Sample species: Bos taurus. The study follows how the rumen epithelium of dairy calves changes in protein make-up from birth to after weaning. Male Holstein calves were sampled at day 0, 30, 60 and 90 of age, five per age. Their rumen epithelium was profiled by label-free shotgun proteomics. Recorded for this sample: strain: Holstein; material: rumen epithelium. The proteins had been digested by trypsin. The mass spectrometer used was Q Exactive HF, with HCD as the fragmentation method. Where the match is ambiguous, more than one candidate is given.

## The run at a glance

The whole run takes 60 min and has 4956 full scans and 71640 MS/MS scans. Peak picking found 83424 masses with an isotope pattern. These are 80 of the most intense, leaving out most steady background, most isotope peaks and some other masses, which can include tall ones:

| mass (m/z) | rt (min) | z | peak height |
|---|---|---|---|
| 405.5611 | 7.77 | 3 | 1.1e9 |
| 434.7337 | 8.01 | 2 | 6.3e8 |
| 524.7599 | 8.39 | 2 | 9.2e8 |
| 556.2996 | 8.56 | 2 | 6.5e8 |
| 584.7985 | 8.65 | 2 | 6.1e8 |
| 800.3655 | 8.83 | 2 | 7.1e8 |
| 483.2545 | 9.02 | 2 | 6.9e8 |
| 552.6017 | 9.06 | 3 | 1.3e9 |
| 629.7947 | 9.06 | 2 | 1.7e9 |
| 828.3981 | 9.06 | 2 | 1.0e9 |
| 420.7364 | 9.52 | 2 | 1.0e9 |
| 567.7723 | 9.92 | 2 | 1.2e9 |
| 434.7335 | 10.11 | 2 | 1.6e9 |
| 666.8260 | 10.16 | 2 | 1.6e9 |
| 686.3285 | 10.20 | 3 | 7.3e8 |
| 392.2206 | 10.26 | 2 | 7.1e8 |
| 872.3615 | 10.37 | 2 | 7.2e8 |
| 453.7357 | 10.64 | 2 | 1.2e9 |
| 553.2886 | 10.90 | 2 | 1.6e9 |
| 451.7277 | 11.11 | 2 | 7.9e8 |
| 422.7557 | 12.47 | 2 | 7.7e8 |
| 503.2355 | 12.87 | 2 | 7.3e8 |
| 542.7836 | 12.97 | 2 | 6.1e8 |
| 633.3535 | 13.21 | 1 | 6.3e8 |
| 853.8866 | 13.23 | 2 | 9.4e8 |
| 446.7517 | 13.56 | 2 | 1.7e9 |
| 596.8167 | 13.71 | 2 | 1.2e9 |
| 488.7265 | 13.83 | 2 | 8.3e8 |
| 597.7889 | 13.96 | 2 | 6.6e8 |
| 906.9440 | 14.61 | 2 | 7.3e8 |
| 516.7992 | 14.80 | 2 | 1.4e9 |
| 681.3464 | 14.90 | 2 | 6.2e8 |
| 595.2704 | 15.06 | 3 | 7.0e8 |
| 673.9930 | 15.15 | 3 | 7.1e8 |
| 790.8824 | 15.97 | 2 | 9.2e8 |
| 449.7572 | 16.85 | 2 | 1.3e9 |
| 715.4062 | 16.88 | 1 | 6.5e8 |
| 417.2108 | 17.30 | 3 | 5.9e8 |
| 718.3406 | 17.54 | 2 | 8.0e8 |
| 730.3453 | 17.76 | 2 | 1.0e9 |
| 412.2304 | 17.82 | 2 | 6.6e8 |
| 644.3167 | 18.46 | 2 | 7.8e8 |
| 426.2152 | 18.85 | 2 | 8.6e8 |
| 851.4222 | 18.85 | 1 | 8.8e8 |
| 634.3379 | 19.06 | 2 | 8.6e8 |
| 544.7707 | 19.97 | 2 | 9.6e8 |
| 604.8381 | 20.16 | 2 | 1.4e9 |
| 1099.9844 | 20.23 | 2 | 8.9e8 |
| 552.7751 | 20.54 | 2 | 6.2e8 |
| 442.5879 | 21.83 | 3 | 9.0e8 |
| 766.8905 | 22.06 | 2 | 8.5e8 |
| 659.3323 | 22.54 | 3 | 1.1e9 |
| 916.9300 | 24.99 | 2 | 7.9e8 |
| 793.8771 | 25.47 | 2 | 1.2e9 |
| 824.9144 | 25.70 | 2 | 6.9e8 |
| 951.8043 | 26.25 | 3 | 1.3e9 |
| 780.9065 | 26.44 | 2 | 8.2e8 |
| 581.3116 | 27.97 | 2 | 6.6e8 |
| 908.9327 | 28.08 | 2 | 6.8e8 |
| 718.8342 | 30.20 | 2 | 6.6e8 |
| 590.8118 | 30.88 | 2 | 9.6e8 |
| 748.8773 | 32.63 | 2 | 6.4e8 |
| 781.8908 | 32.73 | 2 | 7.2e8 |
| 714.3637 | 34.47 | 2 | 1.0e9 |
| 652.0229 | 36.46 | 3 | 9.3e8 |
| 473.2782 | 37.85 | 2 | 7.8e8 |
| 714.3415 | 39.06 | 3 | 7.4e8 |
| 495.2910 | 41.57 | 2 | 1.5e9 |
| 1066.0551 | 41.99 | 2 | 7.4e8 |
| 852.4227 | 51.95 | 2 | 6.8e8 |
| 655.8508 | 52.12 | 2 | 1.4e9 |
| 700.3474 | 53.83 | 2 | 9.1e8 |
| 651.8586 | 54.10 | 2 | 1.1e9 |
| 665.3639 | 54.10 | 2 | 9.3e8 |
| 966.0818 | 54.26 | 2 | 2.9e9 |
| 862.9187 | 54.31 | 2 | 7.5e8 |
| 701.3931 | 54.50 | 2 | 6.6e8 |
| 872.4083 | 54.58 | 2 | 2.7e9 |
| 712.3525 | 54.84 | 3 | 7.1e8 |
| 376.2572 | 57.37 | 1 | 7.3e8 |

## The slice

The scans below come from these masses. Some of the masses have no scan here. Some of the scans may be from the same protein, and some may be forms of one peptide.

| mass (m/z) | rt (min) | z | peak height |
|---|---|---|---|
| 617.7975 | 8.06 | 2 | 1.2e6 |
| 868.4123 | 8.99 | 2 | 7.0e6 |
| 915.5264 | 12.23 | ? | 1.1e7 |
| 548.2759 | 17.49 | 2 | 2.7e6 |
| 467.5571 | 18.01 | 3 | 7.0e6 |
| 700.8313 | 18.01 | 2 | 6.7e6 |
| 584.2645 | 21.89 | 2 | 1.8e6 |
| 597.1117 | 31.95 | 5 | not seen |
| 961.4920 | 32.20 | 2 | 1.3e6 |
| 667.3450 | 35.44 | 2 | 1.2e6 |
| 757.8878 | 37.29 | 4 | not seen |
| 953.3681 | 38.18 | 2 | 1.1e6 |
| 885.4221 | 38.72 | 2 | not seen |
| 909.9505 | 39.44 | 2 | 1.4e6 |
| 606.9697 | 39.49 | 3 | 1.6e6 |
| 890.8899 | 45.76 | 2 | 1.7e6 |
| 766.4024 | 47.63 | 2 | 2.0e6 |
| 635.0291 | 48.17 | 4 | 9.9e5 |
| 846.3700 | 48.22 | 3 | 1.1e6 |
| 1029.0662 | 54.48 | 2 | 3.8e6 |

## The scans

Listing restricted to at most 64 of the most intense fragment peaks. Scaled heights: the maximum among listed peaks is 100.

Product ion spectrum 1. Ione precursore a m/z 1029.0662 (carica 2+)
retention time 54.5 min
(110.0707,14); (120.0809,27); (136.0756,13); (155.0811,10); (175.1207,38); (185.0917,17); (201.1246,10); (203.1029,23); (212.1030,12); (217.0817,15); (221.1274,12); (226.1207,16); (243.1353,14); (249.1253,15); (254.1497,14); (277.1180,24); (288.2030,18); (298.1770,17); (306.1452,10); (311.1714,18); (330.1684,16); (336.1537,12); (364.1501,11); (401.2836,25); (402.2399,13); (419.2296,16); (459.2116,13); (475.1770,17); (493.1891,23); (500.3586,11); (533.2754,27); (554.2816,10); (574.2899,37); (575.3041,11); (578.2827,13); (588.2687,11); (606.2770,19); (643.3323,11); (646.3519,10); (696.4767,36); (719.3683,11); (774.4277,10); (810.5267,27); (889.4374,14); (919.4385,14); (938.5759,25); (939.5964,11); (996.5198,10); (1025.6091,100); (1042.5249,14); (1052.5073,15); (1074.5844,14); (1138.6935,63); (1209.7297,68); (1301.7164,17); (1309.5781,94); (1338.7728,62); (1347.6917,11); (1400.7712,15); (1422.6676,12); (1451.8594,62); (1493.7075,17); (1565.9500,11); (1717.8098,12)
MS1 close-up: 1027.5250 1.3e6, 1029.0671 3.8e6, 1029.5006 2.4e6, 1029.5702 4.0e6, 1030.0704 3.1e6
Proposed sequence: FESEILEAISQNPVVIIR 99%
Source protein: ATP-dependent RNA helicase A (DHX9, Q28141)
Fragment annotation:
120.0809  imm. F
175.1207  y1
201.1246  IS internal
212.1030  NP internal
217.0817  ES internal
243.1353  EI internal
249.1253  a2
277.1180  b2
288.2030  y2
311.1714  NPV internal
330.1684  SEI internal
336.1537  a3
364.1501  b3
401.2836  y3
459.2116  ESEI internal
475.1770  b4-H2O
493.1891  b4
500.3586  y4
578.2827  a5
588.2687  b5-H2O
606.2770  b5
696.4767  y6
810.5267  y7
919.4385  b8
938.5759  y8
1025.6091  y9
1138.6935  y10
1209.7297  y11
1338.7728  y12
1451.8594  y13

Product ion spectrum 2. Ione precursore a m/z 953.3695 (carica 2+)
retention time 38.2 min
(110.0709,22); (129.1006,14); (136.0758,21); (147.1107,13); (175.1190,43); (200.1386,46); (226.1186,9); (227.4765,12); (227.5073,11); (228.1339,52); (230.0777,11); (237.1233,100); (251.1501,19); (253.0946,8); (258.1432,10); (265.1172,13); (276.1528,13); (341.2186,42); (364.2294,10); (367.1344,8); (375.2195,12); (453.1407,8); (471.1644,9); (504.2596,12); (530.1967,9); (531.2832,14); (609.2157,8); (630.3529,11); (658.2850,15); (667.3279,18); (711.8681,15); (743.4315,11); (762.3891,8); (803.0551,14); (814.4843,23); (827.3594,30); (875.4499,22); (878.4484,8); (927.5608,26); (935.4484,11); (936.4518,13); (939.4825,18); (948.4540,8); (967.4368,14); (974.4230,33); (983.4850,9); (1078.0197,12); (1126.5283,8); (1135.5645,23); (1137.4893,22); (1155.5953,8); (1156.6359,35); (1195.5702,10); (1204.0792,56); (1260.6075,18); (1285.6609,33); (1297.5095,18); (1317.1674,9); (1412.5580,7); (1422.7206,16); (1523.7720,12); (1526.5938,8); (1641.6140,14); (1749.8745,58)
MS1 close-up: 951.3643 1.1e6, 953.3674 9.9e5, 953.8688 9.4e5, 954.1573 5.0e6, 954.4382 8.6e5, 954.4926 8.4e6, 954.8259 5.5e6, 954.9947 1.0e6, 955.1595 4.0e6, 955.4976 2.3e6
Proposed sequence: TYDNDC(+57.02)YFC(+57.02)YEVEK 99%
Source protein: Serine peptidase inhibitor Kazal type 9 (SPINK9, A0A3Q1NK79)
Fragment annotation:
129.1006  y1-H2O
136.0758  imm. Y
147.1107  y1
237.1233  a2
258.1432  y2-H2O
265.1172  b2
276.1528  y2
375.2195  y3
453.1407  C(+57.02)YE internal
471.1644  C(+57.02)YF internal
504.2596  y4
609.2157  b5
667.3279  y5
827.3594  y6
974.4230  y7
1137.4893  y8
1297.5095  y9
1412.5580  y10
1526.5938  y11
1641.6140  y12

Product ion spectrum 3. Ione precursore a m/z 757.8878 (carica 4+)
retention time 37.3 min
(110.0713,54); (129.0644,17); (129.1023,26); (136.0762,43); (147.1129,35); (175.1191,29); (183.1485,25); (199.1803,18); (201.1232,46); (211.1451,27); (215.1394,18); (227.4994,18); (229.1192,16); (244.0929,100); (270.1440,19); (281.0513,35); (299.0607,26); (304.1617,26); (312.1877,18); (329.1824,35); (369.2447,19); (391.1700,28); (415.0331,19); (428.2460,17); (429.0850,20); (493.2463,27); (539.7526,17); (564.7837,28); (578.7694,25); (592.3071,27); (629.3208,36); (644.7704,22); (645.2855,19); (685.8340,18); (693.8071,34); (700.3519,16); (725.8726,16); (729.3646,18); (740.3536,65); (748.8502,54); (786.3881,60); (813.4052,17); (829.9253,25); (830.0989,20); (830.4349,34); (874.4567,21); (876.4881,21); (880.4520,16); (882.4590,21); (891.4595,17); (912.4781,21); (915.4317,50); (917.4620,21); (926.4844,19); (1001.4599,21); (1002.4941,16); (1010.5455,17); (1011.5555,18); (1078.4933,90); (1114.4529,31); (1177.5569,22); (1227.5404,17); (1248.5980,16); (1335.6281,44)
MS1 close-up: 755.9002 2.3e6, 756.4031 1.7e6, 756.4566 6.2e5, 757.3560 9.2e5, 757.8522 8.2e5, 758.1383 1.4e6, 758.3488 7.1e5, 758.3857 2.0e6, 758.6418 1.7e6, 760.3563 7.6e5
Proposed sequence: GADINAPDKHHITPLLSAVYEGHVSC(+57.02)VK 99%
Source protein: Myotrophin (MTPN, Q3T0F7)
Fragment annotation:
110.0713  imm. H
129.0644  b2
129.1023  y1-H2O
136.0762  imm. Y
147.1129  y1
183.1485  PL-CO internal
201.1232  LS internal
211.1451  PL internal
215.1394  IT internal
229.1192  DI internal
244.0929  b3
312.1877  ITP internal
493.2463  y4
539.7526  y9++
578.7694  b11++
592.3071  y5
685.8340  b13++
725.8726  y26++++
729.3646  y6
786.3881  y7
829.9253  y15++
880.4520  y16++
882.4590  b17-NH3++
891.4595  y24+++
915.4317  y8
917.4620  b18-H2O++
926.4844  b18++
1001.4599  b10-H2O
1078.4933  y9
1177.5569  y10
1248.5980  y11
1335.6281  y12

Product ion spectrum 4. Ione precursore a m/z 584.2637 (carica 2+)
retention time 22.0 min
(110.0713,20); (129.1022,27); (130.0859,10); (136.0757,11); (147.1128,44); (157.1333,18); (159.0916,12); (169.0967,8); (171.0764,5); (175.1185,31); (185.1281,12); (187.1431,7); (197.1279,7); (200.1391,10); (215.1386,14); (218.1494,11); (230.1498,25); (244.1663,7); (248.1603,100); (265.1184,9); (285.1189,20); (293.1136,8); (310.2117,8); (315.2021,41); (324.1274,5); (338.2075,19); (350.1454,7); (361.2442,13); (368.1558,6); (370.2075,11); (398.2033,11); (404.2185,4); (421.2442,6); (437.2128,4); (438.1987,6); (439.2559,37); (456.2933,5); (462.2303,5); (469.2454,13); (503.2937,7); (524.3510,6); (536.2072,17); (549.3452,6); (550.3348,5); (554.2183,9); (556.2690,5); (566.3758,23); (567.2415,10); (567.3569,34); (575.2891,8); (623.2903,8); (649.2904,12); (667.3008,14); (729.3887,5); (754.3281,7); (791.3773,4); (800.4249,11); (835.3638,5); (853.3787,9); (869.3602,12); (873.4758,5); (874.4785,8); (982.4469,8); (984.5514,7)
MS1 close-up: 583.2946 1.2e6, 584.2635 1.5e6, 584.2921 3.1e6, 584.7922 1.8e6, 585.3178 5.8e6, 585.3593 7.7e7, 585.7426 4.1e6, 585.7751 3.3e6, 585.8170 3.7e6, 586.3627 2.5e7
Proposed sequence: none found
Several fragments fit a peptide of similar m/z: ETHADLWPAK (2+), giving y1 147.1128, y2 218.1494, y3 315.2021, b3 368.1558, b5 554.2183, b6 667.3008, y6 729.3887, y7 800.4249, b7 853.3787

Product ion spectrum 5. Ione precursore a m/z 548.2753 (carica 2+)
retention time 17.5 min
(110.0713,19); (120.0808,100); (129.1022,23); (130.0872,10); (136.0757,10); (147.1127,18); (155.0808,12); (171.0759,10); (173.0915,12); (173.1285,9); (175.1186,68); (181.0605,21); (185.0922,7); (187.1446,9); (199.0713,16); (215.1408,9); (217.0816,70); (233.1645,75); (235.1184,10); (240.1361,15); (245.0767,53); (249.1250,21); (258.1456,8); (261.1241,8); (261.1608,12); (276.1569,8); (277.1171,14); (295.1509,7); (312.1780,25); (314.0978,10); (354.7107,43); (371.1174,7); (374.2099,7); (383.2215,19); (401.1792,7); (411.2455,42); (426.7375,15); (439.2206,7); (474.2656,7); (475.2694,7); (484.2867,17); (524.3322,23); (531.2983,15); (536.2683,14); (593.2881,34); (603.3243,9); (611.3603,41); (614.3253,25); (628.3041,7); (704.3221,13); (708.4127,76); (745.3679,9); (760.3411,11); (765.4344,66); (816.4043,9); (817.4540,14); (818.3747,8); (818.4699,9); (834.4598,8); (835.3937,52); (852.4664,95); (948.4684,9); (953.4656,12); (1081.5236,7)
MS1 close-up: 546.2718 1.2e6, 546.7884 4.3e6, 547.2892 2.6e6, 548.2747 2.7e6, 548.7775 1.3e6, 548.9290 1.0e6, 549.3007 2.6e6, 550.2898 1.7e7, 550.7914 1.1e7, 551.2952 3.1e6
Proposed sequence: FINQGPYEK 99%
Source protein: V-type proton ATPase subunit B, kidney isoform (ATP6V1B1, P31407)
Fragment annotation:
120.0808  imm. F
129.1022  y1-H2O
130.0872  y1-NH3
136.0757  imm. Y
147.1127  y1
233.1645  a2
258.1456  y2-H2O
261.1608  b2
276.1569  y2
439.2206  y3
536.2683  y4
593.2881  y5
704.3221  y6-NH3
818.3747  y7-NH3
835.3937  y7
948.4684  y8

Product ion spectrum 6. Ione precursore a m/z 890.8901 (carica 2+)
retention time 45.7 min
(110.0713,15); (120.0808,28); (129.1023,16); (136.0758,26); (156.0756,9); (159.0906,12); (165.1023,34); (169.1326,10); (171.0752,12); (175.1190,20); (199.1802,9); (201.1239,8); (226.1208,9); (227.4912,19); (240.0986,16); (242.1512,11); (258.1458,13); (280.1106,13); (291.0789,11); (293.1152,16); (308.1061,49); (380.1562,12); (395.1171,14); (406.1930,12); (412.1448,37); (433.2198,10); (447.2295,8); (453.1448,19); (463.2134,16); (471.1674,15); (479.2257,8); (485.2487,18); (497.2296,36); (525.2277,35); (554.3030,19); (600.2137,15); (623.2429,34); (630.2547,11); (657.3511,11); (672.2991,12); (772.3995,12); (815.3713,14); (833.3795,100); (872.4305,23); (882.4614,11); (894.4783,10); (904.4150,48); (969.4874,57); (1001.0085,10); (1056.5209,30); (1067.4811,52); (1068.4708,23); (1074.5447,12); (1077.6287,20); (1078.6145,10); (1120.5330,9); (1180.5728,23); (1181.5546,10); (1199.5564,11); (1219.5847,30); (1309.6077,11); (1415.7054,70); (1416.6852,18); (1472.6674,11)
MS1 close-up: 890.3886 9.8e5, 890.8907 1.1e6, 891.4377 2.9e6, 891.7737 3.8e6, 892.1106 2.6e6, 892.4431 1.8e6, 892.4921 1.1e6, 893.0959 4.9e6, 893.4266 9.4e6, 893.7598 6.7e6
Proposed sequence: FC(+57.02)YEIYAPIC(+57.02)GSDGK with an M+1 precursor 99%
Source protein: Serine peptidase inhibitor Kazal type 9 (SPINK9, A0A3Q1NK79)
Fragment annotation:
120.0808  imm. F
129.1023  y1-H2O
136.0758  imm. Y
280.1106  a2
308.1061  b2
406.1930  y4
453.1448  C(+57.02)YE internal
463.2134  y5
471.1674  b3
600.2137  b4
623.2429  y6
630.2547  PIC(+57.02)GSD internal
815.3713  y8-H2O
833.3795  y8
904.4150  y9
1067.4811  y10
1180.5728  y11
1309.6077  y12
1472.6674  y13

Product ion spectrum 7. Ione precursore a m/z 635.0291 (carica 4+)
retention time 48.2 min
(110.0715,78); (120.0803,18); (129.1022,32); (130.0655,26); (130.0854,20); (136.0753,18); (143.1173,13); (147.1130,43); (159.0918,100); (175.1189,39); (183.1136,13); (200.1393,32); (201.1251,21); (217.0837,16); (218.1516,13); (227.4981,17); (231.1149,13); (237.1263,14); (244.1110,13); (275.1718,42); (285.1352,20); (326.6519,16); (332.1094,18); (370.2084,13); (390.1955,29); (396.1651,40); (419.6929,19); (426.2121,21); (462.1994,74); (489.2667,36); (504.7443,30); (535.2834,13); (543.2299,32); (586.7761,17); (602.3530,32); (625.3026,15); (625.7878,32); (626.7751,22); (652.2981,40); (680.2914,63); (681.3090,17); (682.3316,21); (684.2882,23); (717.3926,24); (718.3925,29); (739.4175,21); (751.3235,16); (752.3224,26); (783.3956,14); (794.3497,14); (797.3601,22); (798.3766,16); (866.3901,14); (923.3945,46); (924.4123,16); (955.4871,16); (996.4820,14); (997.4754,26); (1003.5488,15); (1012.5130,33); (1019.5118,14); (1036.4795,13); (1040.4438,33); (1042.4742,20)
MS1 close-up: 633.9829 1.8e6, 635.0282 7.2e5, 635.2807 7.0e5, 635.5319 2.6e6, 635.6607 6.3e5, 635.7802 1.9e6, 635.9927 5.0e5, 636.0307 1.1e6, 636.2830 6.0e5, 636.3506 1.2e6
Proposed sequence: (-17.03)-QFHFHWGAVNEWGSEHTVDDR 90%
Source protein: Carbonic anhydrase (CA5A, A0AAA9T217)
Fragment annotation:
110.0715  imm. H
120.0803  imm. F
159.0918  imm. W
175.1189  y1
231.1149  a2
244.1110  y4-NH3++
396.1651  b3
462.1994  b7++
543.2299  b4
652.2981  a5
680.2914  b5
923.3945  b7

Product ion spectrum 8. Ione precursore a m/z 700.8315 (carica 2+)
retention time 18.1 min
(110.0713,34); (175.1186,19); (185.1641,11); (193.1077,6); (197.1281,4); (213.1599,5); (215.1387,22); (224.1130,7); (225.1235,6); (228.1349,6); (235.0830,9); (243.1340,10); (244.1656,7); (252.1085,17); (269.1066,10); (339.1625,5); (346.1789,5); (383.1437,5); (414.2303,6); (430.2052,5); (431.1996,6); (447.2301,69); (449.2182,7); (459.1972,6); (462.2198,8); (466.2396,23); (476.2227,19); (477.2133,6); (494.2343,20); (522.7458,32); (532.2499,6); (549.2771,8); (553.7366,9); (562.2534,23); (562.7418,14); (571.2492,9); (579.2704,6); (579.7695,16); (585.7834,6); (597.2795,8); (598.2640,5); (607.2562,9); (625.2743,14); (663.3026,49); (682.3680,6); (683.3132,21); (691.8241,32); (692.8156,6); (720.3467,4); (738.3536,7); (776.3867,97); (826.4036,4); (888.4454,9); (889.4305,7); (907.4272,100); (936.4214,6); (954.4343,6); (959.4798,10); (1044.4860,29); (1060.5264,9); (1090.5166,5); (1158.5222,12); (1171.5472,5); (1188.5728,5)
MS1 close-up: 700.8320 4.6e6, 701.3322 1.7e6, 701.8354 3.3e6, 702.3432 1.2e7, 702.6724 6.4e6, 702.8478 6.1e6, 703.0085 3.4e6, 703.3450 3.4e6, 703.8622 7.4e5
Proposed sequence: ELNHMLTDTGNR 99%
Source protein: Protein S100-A16 (S100A16, Q0VCM0)
Fragment annotation:
110.0713  imm. H
175.1186  y1
215.1387  a2
224.1130  NH-CO internal
225.1235  b2-H2O
228.1349  LN internal
243.1340  b2
252.1085  NH internal
269.1066  HM internal
339.1625  b3-H2O
346.1789  y3
430.2052  y4-NH3
447.2301  y4
466.2396  a4
476.2227  b4-H2O
494.2343  b4
522.7458  y9++
562.2534  y5
571.2492  y10-NH3++
579.7695  y10++
597.2795  a5
625.2743  b5
663.3026  y6
691.8241  prec-H2O++
720.3467  b6-H2O
738.3536  b6
776.3867  y7
907.4272  y8
936.4214  b8-H2O
954.4343  b8
1044.4860  y9
1158.5222  y10
Another precursor seems to contribute: LVQTAAQQVAEDK (2+), giving b2 213.1599, y4 462.2198, y8 888.4454, y9 959.4798, y10 1060.5264

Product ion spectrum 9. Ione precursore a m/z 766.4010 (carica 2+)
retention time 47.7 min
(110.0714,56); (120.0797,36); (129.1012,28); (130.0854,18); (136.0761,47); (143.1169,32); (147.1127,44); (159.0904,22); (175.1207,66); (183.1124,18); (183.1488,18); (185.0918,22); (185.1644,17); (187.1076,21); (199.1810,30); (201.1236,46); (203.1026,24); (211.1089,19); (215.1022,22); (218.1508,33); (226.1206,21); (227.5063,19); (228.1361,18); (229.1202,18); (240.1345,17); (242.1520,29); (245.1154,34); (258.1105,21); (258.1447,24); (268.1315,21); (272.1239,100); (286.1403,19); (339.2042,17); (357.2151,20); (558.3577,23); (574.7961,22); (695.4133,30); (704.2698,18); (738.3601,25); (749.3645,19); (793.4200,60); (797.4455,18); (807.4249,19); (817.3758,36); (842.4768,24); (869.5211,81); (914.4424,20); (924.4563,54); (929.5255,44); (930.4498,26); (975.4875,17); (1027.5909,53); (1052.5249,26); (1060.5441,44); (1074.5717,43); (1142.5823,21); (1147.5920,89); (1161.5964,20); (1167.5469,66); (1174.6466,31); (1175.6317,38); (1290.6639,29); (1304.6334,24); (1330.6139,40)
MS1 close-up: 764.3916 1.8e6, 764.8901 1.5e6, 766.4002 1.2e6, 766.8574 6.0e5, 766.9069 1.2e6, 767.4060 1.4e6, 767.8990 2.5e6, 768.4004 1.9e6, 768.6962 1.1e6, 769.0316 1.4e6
Proposed sequence: VDGISMSFHNLLAK 99%
Source protein: AP-3 complex subunit delta-1 (AP3D1, Q865S1)
Fragment annotation:
110.0714  imm. H
120.0797  imm. F
129.1012  y1-H2O
130.0854  y1-NH3
147.1127  y1
187.1076  a2
201.1236  y2-NH3
215.1022  b2
218.1508  y2
240.1345  GIS-H2O internal
258.1447  GIS internal
272.1239  b3
286.1403  DGI internal
558.3577  y5
695.4133  y6
842.4768  y7
929.5255  y8
1060.5441  y9
1147.5920  y10

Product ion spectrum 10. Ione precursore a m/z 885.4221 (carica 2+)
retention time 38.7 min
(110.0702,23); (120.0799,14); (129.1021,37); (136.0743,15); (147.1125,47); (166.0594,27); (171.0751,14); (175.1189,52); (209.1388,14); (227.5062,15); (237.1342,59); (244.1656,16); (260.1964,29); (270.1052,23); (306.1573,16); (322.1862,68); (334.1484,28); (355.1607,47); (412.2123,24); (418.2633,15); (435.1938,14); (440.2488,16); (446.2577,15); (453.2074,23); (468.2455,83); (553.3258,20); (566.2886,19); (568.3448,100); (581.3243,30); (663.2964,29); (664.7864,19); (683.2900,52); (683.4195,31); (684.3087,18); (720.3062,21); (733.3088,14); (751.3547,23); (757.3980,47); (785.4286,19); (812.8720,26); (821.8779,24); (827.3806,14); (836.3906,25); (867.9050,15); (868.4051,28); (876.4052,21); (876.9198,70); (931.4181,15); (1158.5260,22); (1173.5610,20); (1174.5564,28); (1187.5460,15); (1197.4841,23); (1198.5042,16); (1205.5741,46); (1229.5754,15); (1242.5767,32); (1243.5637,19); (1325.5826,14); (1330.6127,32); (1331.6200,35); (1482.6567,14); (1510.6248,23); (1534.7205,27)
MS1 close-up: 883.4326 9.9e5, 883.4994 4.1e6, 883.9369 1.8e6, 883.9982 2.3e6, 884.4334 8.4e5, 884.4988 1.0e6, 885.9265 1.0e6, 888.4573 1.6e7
Proposed sequence: GPDGLTAFEATDNQAIK plus a sodium ion in place of a proton (+21.982 Da), site not determined 40%
Source protein: Myotrophin (MTPN, Q3T0F7), if the peptide is right
Fragment annotation:
120.0799  imm. F
129.1021  y1-H2O
147.1125  y1
260.1964  y2
270.1052  b3
876.4052  prec-H2O++
1158.5260  y10
1197.4841  b12
1229.5754  y11
1330.6127  y12
1331.6200  y12 isotope
1510.6248  b15

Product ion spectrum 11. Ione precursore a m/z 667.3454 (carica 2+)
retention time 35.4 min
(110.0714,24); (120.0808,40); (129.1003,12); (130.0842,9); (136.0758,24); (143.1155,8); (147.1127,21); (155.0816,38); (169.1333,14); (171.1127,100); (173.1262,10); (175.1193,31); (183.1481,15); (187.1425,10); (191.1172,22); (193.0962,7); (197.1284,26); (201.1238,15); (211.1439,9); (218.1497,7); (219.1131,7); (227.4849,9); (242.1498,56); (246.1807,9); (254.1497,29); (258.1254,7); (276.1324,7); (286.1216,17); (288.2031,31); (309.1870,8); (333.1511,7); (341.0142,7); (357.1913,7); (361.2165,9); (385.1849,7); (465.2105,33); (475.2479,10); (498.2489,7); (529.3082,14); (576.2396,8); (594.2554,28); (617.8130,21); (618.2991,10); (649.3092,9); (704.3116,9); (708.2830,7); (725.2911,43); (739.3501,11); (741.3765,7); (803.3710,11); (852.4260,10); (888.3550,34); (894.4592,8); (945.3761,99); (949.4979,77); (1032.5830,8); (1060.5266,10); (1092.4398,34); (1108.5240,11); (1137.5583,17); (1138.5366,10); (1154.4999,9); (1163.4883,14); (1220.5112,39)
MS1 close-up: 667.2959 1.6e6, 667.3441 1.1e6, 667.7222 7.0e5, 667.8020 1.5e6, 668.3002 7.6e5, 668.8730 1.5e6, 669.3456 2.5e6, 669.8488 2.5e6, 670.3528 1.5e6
Proposed sequence: VPGMPLSDQYVK 99%
Source protein: AP-3 complex subunit delta-1 (AP3D1, Q865S1)
Fragment annotation:
129.1003  y1-H2O
130.0842  y1-NH3
136.0758  imm. Y
147.1127  y1
169.1333  a2
197.1284  b2
246.1807  y2
254.1497  b3
286.1216  PGM internal
475.2479  y8++
617.8130  y11++
949.4979  y8
1137.5583  y10
Another precursor seems to contribute: IGAFGYMEC(+57.02)SAK (2+), giving b2 171.1127, y2 218.1497, b3 242.1498, y4 465.2105, y5 594.2554, y6 725.2911, y7 888.3550, y8 945.3761, y9 1092.4398, y10 1163.4883, y11 1220.5112

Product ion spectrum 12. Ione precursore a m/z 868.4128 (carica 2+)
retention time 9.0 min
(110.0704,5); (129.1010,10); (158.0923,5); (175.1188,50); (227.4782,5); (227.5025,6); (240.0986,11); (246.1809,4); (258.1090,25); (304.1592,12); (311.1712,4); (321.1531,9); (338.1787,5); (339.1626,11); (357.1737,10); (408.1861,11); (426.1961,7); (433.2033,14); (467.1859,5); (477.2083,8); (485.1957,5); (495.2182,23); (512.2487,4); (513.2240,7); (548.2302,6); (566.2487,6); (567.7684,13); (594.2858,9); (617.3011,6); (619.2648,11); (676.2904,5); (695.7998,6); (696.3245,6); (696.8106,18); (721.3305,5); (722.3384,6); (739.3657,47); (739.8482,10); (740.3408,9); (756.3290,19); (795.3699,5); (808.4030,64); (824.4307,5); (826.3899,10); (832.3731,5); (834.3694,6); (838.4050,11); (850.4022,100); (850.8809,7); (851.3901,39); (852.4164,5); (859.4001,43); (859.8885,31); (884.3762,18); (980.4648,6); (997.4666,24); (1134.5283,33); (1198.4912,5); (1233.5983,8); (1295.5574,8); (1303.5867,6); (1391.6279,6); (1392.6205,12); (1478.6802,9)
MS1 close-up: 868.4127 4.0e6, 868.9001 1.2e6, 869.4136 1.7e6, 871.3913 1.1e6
Proposed sequence: EQSGTVHLQHADEER 90%
Source protein: Nuclear pore glycoprotein p62 (NUP62, A0A3Q1M9H9)
Fragment annotation:
110.0704  imm. H
158.0923  y1-NH3
175.1188  y1
240.0986  b2-H2O
258.1090  b2
304.1592  y2
338.1787  TVH internal
433.2033  y3
485.1957  b5-H2O
548.2302  y4
567.7684  y9++
617.3011  y10++
619.2648  y5
696.3245  y12++
721.3305  b7-H2O
739.8482  y13++
756.3290  y6
795.3699  y14-NH3++
852.4164  b8
859.4001  prec-H2O++
859.8885  prec-NH3++
884.3762  y7
980.4648  b9
997.4666  y8
1134.5283  y9
1233.5983  y10
1303.5867  b12
1478.6802  y13

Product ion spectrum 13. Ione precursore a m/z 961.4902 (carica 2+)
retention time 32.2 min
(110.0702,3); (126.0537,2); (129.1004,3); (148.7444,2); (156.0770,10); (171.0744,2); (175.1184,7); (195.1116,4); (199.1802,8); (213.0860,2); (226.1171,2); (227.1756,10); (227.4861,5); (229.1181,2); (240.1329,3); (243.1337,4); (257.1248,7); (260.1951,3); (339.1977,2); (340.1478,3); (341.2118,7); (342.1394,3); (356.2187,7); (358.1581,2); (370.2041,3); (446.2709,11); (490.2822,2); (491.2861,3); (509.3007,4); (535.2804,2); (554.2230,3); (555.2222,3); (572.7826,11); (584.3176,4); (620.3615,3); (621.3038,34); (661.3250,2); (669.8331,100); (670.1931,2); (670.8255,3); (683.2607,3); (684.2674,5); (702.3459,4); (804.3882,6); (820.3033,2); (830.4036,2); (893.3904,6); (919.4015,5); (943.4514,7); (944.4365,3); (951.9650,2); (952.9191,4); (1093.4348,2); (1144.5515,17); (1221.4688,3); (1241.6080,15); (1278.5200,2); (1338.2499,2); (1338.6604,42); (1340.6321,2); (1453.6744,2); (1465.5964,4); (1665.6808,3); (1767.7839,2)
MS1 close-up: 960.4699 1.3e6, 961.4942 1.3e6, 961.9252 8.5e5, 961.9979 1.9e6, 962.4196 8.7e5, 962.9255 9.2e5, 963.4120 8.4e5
Proposed sequence: LLELDPPPKDNEDLGTR 99%
Source protein: Cathelicidin-4 (CATHL4, P33046)
Fragment annotation:
175.1184  y1
195.1116  PP internal
199.1802  a2
213.0860  DP internal
227.1756  b2
229.1181  LD internal
243.1337  LE internal
340.1478  ELD-H2O internal
356.2187  b3
358.1581  ELD internal
446.2709  y4
572.7826  y10++
584.3176  b5
621.3038  y11++
661.3250  y12-NH3++
669.8331  y12++
804.3882  y7
919.4015  y8
1144.5515  y10
1241.6080  y11
1338.6604  y12
1453.6744  y13

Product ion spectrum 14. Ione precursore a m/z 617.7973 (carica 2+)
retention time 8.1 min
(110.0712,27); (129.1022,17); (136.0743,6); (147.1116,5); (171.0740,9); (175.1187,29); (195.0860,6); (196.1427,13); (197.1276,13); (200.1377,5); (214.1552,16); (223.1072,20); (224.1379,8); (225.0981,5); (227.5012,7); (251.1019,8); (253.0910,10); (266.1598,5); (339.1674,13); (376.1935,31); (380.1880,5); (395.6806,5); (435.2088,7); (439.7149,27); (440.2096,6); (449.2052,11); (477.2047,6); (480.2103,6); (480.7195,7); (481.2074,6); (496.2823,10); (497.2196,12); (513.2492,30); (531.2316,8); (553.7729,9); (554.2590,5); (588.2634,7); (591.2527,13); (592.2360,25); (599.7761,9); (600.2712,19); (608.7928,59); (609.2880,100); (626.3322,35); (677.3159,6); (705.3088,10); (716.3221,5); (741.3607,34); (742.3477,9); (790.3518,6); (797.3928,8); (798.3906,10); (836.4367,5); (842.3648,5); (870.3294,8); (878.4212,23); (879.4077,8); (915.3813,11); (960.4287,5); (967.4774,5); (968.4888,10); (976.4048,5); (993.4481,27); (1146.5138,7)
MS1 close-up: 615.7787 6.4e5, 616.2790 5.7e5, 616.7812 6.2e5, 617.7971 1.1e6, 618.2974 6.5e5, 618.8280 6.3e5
Proposed sequence: QLDHDLHGSGR 99%
Source protein: Bcl-2/adenovirus E1B 19 kDa-interacting protein 2-like protein (BNIPL, Q17QP4)
Fragment annotation:
110.0712  imm. H
175.1187  y1
195.0860  HG internal
214.1552  a2
224.1379  b2-H2O
225.0981  DH-CO internal
253.0910  DH internal
339.1674  b3-H2O
376.1935  y4
439.7149  y8++
477.2047  b4-NH3
513.2492  y5
553.7729  y10++
591.2527  b5-H2O
592.2360  b5-NH3
608.7928  prec-H2O++
609.2880  prec-NH3++
626.3322  y6
741.3607  y7
878.4212  y8
993.4481  y9

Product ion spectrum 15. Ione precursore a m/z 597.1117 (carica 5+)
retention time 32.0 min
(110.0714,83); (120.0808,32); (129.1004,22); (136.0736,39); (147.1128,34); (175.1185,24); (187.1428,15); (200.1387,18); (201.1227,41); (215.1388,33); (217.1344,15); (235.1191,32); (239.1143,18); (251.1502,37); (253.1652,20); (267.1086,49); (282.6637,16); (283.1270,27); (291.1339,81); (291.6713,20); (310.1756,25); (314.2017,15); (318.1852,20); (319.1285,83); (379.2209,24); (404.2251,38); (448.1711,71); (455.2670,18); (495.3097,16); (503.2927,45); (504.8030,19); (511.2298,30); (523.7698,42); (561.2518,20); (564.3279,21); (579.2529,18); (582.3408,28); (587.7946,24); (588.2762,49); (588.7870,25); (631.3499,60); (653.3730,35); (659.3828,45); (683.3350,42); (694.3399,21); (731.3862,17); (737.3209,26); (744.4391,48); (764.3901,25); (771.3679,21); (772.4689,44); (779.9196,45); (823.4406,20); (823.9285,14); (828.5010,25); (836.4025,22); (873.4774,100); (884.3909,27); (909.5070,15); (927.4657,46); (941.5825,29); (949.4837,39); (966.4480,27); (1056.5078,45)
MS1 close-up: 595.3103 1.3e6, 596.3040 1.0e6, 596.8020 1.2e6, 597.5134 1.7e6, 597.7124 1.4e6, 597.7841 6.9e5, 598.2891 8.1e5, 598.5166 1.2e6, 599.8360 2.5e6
Proposed sequence: LRPQSAQSSFPHSPGPSPDVHLATLAQR 90%
Source protein: Lipid droplet-regulating VLDL assembly factor AUP1 (AUP1, Q3ZC65)
Fragment annotation:
110.0714  imm. H
120.0808  imm. F
175.1185  y1
253.1652  b2-NH3
282.6637  b5-H2O++
291.6713  b5++
318.1852  b6-H2O++
455.2670  y8++
495.3097  b4
504.8030  y9++
564.3279  b5-H2O
582.3408  b5
653.3730  b6
659.3828  y6
731.3862  y14++
772.4689  y7
779.9196  y15++
823.4406  y16++
Another precursor seems to contribute: HEMLPEFYK (2+), giving y1 147.1128, b2 267.1086, y2 310.1756, b4 511.2298, y5 683.3350, y7 927.4657, y8 1056.5078

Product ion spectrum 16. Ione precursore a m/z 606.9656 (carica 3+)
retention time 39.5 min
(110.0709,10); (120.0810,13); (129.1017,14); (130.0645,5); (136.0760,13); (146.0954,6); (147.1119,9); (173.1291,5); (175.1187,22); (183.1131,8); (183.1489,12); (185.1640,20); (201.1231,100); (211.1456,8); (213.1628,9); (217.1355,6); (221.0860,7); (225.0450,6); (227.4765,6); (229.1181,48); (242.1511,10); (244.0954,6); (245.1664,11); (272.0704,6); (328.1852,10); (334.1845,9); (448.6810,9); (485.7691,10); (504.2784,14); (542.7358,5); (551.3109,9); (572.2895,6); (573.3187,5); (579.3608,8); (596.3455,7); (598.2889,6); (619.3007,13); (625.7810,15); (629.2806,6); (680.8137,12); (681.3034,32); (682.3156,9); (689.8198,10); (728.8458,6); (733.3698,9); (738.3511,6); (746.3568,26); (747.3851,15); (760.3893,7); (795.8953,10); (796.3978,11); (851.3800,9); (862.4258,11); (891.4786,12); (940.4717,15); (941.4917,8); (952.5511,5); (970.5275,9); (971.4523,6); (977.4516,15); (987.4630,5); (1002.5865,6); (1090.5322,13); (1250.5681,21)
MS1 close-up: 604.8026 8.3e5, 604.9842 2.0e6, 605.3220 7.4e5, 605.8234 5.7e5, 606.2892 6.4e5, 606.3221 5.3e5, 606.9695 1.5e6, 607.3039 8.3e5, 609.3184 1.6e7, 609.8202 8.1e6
Proposed sequence: DLVLQC(+57.02)LDDKDESIR 99%
Source protein: AP-3 complex subunit delta-1 (AP3D1, Q865S1)
Fragment annotation:
175.1187  y1
201.1231  a2
229.1181  b2
242.1511  LQ internal
328.1852  b3
504.2784  y4
551.3109  b5-H2O
619.3007  y5
625.7810  y10++
680.8137  y11-H2O++
681.3034  y11-NH3++
689.8198  y11++
746.3568  y12++
747.3851  y6
795.8953  y13++
796.3978  y13++ isotope
862.4258  y7
977.4516  y8
1090.5322  y9
1250.5681  y10

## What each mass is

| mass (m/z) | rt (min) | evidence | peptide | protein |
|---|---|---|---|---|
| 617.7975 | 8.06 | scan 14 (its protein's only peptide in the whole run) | QLDHDLHGSGR | BNIPL (rests on one peptide) |
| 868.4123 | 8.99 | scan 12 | EQSGTVHLQHADEER | NUP62 |
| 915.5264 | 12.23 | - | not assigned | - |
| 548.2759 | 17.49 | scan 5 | FINQGPYEK | ATP6V1B1 |
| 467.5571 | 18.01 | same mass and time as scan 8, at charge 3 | ELNHMLTDTGNR | S100A16 |
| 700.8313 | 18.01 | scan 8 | ELNHMLTDTGNR | S100A16 |
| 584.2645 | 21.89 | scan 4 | not assigned | - |
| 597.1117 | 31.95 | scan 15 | LRPQSAQSSFPHSPGPSPDVHLATLAQR | AUP1 |
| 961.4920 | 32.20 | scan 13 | LLELDPPPKDNEDLGTR | CATHL4 |
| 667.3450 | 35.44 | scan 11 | VPGMPLSDQYVK | AP3D1 |
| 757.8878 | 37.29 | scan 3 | GADINAPDKHHITPLLSAVYEGHVSC(+57.02)VK | MTPN |
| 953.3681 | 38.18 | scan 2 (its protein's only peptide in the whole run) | TYDNDC(+57.02)YFC(+57.02)YEVEK | SPINK9 (rests on one peptide) |
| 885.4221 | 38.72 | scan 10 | GPDGLTAFEATDNQAIK with a sodium ion in place of a proton (+21.982 Da); the site is not settled (only a guess) | MTPN, if the peptide is right |
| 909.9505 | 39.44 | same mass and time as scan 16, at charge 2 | DLVLQC(+57.02)LDDKDESIR | AP3D1 |
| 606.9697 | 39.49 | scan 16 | DLVLQC(+57.02)LDDKDESIR | AP3D1 |
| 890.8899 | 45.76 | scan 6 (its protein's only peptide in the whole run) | FC(+57.02)YEIYAPIC(+57.02)GSDGK with an M+1 precursor | SPINK9 (rests on one peptide) |
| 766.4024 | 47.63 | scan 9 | VDGISMSFHNLLAK | AP3D1 |
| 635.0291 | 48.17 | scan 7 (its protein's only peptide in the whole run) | (-17.03)-QFHFHWGAVNEWGSEHTVDDR | CA5A (rests on one peptide) |
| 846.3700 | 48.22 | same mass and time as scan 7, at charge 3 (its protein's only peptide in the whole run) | (-17.03)-QFHFHWGAVNEWGSEHTVDDR | CA5A (rests on one peptide) |
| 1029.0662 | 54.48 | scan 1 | FESEILEAISQNPVVIIR | DHX9 |

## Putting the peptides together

- Scans 2 and 6: 2 peptides of Serine peptidase inhibitor Kazal type 9 (SPINK9, A0A3Q1NK79). These scans cover residues 43-71 of its 84 residues.
- Scans 9, 11 and 16: 3 peptides of AP-3 complex subunit delta-1 (AP3D1, Q865S1). These scans cover residues 343-357, 715-726 and 1128-1141 of its 1207 residues.